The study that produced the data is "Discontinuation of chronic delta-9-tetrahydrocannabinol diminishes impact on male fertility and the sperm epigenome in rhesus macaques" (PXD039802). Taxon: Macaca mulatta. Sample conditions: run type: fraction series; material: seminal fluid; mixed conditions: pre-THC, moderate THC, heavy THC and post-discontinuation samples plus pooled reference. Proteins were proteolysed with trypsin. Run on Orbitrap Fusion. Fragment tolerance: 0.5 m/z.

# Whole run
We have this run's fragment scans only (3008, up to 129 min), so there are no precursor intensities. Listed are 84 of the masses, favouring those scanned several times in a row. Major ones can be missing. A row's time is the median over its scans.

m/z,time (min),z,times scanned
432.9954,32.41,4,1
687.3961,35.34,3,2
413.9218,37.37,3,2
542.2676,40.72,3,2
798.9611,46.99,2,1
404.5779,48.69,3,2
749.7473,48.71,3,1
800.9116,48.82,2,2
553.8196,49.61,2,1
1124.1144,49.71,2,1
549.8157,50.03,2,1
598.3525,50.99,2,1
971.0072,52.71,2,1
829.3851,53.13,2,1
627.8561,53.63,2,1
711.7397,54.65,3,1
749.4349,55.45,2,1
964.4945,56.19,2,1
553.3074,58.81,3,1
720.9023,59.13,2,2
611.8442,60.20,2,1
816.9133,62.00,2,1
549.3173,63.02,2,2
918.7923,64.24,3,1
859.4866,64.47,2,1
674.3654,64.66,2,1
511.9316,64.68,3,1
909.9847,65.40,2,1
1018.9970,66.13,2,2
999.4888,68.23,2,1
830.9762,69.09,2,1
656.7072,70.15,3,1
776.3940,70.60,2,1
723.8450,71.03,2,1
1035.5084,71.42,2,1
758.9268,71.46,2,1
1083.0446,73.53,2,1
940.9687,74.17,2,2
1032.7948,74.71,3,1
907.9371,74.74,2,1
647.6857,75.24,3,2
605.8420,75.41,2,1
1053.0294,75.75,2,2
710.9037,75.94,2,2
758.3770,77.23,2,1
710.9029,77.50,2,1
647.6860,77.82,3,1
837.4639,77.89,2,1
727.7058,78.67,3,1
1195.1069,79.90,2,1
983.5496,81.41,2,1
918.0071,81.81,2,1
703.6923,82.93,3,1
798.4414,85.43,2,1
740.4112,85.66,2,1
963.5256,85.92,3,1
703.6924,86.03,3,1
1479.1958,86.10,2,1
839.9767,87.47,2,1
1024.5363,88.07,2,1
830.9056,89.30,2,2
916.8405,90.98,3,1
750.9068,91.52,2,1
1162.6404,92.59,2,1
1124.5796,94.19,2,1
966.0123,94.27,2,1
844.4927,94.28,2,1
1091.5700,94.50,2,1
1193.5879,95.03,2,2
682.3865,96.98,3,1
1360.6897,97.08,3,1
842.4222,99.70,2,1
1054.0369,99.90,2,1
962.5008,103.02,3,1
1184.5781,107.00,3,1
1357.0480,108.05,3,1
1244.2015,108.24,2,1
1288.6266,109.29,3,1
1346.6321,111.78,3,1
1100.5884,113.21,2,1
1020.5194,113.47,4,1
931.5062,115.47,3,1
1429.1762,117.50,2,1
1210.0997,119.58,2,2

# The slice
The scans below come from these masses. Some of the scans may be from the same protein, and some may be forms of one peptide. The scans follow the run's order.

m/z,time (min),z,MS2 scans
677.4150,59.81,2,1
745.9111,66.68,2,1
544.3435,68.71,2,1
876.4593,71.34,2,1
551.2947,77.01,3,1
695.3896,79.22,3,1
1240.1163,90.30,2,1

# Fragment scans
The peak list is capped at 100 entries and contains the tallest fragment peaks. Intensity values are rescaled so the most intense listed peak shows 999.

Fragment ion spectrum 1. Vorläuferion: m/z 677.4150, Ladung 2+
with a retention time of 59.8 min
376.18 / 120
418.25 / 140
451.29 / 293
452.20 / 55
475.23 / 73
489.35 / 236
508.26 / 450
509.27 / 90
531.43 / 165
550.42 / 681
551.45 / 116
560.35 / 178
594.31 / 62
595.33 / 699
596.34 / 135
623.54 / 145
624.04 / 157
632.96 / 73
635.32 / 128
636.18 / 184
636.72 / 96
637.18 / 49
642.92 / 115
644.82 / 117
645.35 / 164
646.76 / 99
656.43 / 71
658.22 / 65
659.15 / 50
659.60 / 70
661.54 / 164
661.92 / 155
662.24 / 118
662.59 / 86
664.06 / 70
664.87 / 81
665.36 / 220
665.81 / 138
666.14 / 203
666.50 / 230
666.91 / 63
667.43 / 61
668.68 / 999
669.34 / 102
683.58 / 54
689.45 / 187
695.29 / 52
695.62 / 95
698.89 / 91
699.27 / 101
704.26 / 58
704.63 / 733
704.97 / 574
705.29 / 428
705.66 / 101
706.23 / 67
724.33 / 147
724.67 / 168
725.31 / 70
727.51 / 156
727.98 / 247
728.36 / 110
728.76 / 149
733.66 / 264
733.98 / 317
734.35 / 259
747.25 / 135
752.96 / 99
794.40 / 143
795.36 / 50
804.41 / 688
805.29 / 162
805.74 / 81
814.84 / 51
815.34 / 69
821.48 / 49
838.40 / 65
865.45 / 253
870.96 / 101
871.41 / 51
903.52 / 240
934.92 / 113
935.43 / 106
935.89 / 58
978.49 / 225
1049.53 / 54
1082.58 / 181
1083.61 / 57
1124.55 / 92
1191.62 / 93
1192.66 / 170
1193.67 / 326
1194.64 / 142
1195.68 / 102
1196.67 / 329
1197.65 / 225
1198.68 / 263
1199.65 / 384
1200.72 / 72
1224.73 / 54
Sequence: [TMTpro]-ALAEDVK[TMTpro]
Est. probability: 99%
Marked peaks: b_1 = 376.18; y_1 = 451.29; y_1+i = 452.20; b_2 = 489.35; y_2 = 550.42; y_2+i = 551.45; b_3 = 560.35; y_3 = 665.36; prec-18(2+) = 668.68; b_4 = 689.45; y_4 = 794.40; y_4+i = 795.36; b_5 = 804.41; b_5+i = 805.29; y_5 = 865.45; b_6 = 903.52; y_6 = 978.49

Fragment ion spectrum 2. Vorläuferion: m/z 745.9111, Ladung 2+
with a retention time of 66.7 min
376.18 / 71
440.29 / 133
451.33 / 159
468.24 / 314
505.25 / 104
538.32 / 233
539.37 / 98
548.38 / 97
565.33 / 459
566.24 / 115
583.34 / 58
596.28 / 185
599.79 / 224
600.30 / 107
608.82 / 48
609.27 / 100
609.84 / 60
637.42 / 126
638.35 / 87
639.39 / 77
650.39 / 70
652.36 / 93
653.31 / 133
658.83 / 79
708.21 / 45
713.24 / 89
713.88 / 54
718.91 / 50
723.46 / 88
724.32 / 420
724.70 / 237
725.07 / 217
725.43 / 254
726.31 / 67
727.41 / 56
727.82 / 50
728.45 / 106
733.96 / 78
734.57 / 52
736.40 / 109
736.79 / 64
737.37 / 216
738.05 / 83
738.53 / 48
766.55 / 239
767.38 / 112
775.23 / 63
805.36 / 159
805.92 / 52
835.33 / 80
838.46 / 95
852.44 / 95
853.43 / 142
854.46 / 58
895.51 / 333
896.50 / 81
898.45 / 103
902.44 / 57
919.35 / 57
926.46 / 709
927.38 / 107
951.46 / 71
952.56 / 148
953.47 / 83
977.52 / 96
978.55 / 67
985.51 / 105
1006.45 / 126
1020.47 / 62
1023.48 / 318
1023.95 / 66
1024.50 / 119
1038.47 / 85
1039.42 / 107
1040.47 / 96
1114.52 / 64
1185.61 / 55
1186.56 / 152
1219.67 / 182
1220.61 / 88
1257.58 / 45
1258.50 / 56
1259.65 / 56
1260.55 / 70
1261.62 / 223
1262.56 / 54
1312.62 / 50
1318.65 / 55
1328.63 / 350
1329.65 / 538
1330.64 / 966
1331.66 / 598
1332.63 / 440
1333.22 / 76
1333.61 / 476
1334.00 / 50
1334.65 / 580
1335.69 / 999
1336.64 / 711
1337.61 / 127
Sequence: [TMTpro]-YQGLC[Carbamidomethyl]PPVPR
Est. probability: 99%
Marked peaks: a_1 = 440.29; y_4 or b_1 = 468.24; y_5 = 565.33; y_5+i = 566.24; b_2 = 596.28; b_3 = 653.31; b_4 = 766.55; b_4+i = 767.38; y_7 = 838.46; y_8 = 895.51; y_8+i = 896.50; a_5 = 898.45; b_5 = 926.46; b_5+i = 927.38; b_6-17 or y_9-17 = 1006.45; y_9 = 1023.48; b_8 = 1219.67; b_8+i = 1220.61

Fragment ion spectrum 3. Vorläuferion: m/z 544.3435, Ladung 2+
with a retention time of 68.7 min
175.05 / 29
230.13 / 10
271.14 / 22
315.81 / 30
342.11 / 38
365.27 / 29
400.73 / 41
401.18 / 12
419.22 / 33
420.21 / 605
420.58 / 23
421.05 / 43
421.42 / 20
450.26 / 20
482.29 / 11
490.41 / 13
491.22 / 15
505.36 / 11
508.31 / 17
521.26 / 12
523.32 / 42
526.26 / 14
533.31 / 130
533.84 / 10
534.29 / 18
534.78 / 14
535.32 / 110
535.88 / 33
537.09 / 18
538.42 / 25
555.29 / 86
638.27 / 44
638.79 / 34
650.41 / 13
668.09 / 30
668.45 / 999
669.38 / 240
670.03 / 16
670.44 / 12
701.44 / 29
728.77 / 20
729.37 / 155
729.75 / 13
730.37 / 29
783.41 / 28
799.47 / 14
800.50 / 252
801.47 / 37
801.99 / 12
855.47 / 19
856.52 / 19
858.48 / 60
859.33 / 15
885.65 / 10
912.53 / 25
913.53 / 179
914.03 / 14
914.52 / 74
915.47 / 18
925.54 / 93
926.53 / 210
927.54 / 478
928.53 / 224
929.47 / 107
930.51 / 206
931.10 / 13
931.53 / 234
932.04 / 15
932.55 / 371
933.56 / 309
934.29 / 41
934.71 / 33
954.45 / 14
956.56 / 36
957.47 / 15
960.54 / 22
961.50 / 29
Sequence: [TMTpro]-DLPVALR
Est. probability: 99%
Marked peaks: y_1 = 175.05; y_2-17 = 271.14; y_3-17 = 342.11; b_1 = 420.21; b_2 = 533.31; prec-18(2+) = 535.32; y_5 = 555.29; y_6 = 668.45; y_6+i = 669.38; a_4 = 701.44; b_4 = 729.37; b_5 = 800.50; b_5+i = 801.47; b_6 = 913.53

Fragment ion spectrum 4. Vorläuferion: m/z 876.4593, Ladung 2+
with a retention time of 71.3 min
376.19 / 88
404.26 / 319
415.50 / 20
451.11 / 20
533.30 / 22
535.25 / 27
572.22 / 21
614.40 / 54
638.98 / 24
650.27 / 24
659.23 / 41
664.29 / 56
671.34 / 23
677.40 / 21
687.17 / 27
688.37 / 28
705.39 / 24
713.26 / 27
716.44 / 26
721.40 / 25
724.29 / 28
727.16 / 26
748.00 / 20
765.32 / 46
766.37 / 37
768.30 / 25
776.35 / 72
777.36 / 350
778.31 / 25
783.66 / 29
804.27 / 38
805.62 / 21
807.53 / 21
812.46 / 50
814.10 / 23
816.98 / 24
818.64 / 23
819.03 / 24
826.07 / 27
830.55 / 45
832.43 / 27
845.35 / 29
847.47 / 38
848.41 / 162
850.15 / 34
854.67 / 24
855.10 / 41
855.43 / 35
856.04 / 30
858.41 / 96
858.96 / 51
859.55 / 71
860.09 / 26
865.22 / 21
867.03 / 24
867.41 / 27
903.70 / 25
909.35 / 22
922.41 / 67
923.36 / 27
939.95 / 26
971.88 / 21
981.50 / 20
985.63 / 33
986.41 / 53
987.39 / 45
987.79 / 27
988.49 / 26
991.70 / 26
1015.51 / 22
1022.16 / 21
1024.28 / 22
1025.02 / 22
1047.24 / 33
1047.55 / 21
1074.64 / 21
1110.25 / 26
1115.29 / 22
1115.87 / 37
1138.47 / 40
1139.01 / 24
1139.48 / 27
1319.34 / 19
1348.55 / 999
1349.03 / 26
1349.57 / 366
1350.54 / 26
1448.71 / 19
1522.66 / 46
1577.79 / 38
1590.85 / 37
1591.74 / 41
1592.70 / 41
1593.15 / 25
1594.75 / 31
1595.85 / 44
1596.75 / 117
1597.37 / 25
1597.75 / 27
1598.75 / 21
Sequence: [TMTpro]-VPLSEGC[Carbamidomethyl]SQALMR
Est. probability: 99%
Marked peaks: a_1 = 376.19; b_1 = 404.26; b_3 = 614.40; y_6-17 = 688.37; y_6 = 705.39; b_5-18 = 812.46; b_5 = 830.55; y_7-18 = 847.47; y_7-17 = 848.41; y_8 = 922.41; y_8+i = 923.36; b_7 = 1047.55; y_10 = 1138.47; y_12 = 1348.55; b_12 = 1577.79

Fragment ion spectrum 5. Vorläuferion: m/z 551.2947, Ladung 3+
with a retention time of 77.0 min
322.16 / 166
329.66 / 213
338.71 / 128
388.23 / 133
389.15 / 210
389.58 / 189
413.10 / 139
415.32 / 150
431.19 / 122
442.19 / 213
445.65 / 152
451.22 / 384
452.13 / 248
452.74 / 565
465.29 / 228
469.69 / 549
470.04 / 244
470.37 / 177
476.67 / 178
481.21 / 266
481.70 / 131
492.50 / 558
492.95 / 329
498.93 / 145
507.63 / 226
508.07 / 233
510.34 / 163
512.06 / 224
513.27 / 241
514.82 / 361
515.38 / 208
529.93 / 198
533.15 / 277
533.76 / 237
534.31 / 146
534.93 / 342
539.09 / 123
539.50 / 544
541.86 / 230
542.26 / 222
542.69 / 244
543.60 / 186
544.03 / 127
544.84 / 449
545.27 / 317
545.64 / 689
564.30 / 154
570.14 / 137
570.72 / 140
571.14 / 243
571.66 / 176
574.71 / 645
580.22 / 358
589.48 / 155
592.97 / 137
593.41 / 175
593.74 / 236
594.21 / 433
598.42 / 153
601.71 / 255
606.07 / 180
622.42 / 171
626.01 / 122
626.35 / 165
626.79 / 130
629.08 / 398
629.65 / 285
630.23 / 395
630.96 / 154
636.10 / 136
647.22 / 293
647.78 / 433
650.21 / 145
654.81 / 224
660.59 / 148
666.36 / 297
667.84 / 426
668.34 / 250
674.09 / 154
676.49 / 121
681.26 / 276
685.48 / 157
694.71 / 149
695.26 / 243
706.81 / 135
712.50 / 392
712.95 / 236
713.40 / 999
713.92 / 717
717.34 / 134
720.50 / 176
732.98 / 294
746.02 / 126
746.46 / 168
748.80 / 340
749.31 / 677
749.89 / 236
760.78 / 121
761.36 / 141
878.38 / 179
Sequence: [TMTpro]-C[Carbamidomethyl]PRC[Carbamidomethyl]GEHK[TMTpro]
Est. probability: 30%
Marked peaks: y_1 = 451.22; b_1 = 465.29; y_7(2+) = 594.21; y_3 = 717.34; b_4 = 878.38

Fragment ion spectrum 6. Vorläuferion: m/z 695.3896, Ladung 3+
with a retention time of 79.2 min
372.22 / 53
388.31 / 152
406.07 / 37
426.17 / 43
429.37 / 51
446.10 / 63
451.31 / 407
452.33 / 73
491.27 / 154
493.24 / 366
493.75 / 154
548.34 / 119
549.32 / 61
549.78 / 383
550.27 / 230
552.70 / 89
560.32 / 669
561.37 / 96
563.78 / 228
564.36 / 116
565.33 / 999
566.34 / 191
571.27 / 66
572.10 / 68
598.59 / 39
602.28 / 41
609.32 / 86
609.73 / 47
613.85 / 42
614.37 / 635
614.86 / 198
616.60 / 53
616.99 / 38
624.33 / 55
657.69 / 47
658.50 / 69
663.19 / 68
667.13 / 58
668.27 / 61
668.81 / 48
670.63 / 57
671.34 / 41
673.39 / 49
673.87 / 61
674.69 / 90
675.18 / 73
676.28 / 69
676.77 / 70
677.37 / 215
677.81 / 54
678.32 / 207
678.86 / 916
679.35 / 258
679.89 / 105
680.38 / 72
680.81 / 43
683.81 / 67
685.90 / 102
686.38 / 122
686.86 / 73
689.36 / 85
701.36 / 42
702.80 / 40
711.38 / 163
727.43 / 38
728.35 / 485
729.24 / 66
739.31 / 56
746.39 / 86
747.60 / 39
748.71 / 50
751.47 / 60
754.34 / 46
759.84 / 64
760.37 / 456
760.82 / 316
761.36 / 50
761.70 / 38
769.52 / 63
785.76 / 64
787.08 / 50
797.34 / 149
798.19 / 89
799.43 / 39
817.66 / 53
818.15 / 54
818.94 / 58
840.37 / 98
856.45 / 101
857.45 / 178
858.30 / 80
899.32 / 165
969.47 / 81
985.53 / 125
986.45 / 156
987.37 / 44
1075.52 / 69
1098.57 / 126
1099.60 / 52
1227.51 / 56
Sequence: [TMTpro]-AALPAQELEEYNK[TMTpro]
Est. probability: 99%
Marked peaks: y_1 = 451.31; y_1+i = 452.33; b_7(2+) = 493.24; y_2-17 = 548.34; b_8(2+) = 549.78; b_3 = 560.32; b_3+i = 561.37; y_2 = 565.33; y_2+i = 566.34; b_9(2+) = 614.37; y_8(2+) or b_10(2+) = 678.86; prec-18(3+) = 689.36; y_3 = 728.35; y_3+i = 729.24; b_11(2+) = 760.37; y_4-17 = 840.37; b_6 = 856.45; y_4 = 857.45; y_4+i = 858.30; y_5-17 = 969.47; b_7 = 985.53; y_5 = 986.45; y_5+i = 987.37; b_8 = 1098.57

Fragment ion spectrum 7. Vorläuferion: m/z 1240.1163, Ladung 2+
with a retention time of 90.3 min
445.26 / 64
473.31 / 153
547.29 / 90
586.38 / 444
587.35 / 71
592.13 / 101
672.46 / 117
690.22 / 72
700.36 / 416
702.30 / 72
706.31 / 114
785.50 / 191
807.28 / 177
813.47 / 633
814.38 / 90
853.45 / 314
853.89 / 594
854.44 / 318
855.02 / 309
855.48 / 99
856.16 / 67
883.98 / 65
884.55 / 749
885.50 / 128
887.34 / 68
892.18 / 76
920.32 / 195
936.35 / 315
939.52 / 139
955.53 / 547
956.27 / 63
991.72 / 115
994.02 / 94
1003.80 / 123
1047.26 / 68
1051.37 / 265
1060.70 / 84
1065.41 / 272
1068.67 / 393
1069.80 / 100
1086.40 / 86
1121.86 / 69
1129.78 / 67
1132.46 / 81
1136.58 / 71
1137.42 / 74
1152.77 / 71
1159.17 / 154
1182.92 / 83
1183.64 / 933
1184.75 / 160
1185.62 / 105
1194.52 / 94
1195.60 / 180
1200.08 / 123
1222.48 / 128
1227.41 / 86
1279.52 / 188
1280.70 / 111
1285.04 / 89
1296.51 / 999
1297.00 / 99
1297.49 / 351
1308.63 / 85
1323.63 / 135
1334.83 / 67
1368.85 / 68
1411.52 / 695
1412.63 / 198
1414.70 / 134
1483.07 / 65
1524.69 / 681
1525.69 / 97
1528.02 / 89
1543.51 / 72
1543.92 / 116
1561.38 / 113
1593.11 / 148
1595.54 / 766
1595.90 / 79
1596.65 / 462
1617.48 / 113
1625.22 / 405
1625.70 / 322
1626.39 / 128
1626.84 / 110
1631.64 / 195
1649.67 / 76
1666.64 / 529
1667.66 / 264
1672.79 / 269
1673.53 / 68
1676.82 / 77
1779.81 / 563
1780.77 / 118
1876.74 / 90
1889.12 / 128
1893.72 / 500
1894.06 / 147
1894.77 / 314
Sequence: [TMTpro]-PALNLAALDC[Carbamidomethyl]AEETNSAVC[Carbamidomethyl]R
Est. probability: 99%
Marked peaks: a_2 = 445.26; b_2 = 473.31; b_3 = 586.38; b_3+i = 587.35; y_5 = 592.13; a_4 = 672.46; b_4 = 700.36; y_6 = 706.31; a_5 = 785.50; y_7 = 807.28; b_5 = 813.47; b_5+i = 814.38; b_6 = 884.55; b_6+i = 885.50; y_8 = 936.35; b_7 = 955.53; y_9-18 = 1047.26; y_9 = 1065.41; b_8 = 1068.67; b_8+i = 1069.80; y_10 = 1136.58; b_9 = 1183.64; b_9+i = 1184.75; y_11 = 1296.51; y_12 = 1411.52; y_12+i = 1412.63; b_11 = 1414.70; y_13 = 1524.69; y_13+i = 1525.69; y_14 = 1595.54; y_15-17 = 1649.67; y_15 = 1666.64; y_15+i = 1667.66; b_13 = 1672.79; y_16 = 1779.81; y_16+i = 1780.77; y_17-17 = 1876.74; y_17 = 1893.72

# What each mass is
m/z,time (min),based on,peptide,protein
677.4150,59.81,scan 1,[TMTpro]-ALAEDVK[TMTpro],QSOX1
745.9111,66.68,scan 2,[TMTpro]-YQGLC[Carbamidomethyl]PPVPR,ACE
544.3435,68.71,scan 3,[TMTpro]-DLPVALR,ACE
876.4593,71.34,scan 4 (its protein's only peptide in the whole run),[TMTpro]-VPLSEGC[Carbamidomethyl]SQALMR,GPC2 (rests on one peptide)
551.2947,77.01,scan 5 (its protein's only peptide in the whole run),[TMTpro]-C[Carbamidomethyl]PRC[Carbamidomethyl]GEHK[TMTpro] (only a guess),"FBXO41, if the peptide is right (rests on one peptide)"
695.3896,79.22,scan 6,[TMTpro]-AALPAQELEEYNK[TMTpro],ACE
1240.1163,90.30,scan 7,[TMTpro]-PALNLAALDC[Carbamidomethyl]AEETNSAVC[Carbamidomethyl]R,QSOX1

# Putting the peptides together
- Scans 1 and 7: 2 peptides of Sulfhydryl oxidase (QSOX1, H9YYW9). These scans cover residues 82-88 and 92-111 of its 747 residues.
- Scans 2, 3 and 6: 3 peptides of Angiotensin-converting enzyme (ACE, A0A1D5R9B8). These scans cover residues 731-743, 1002-1008 and 1098-1107 of its 1307 residues.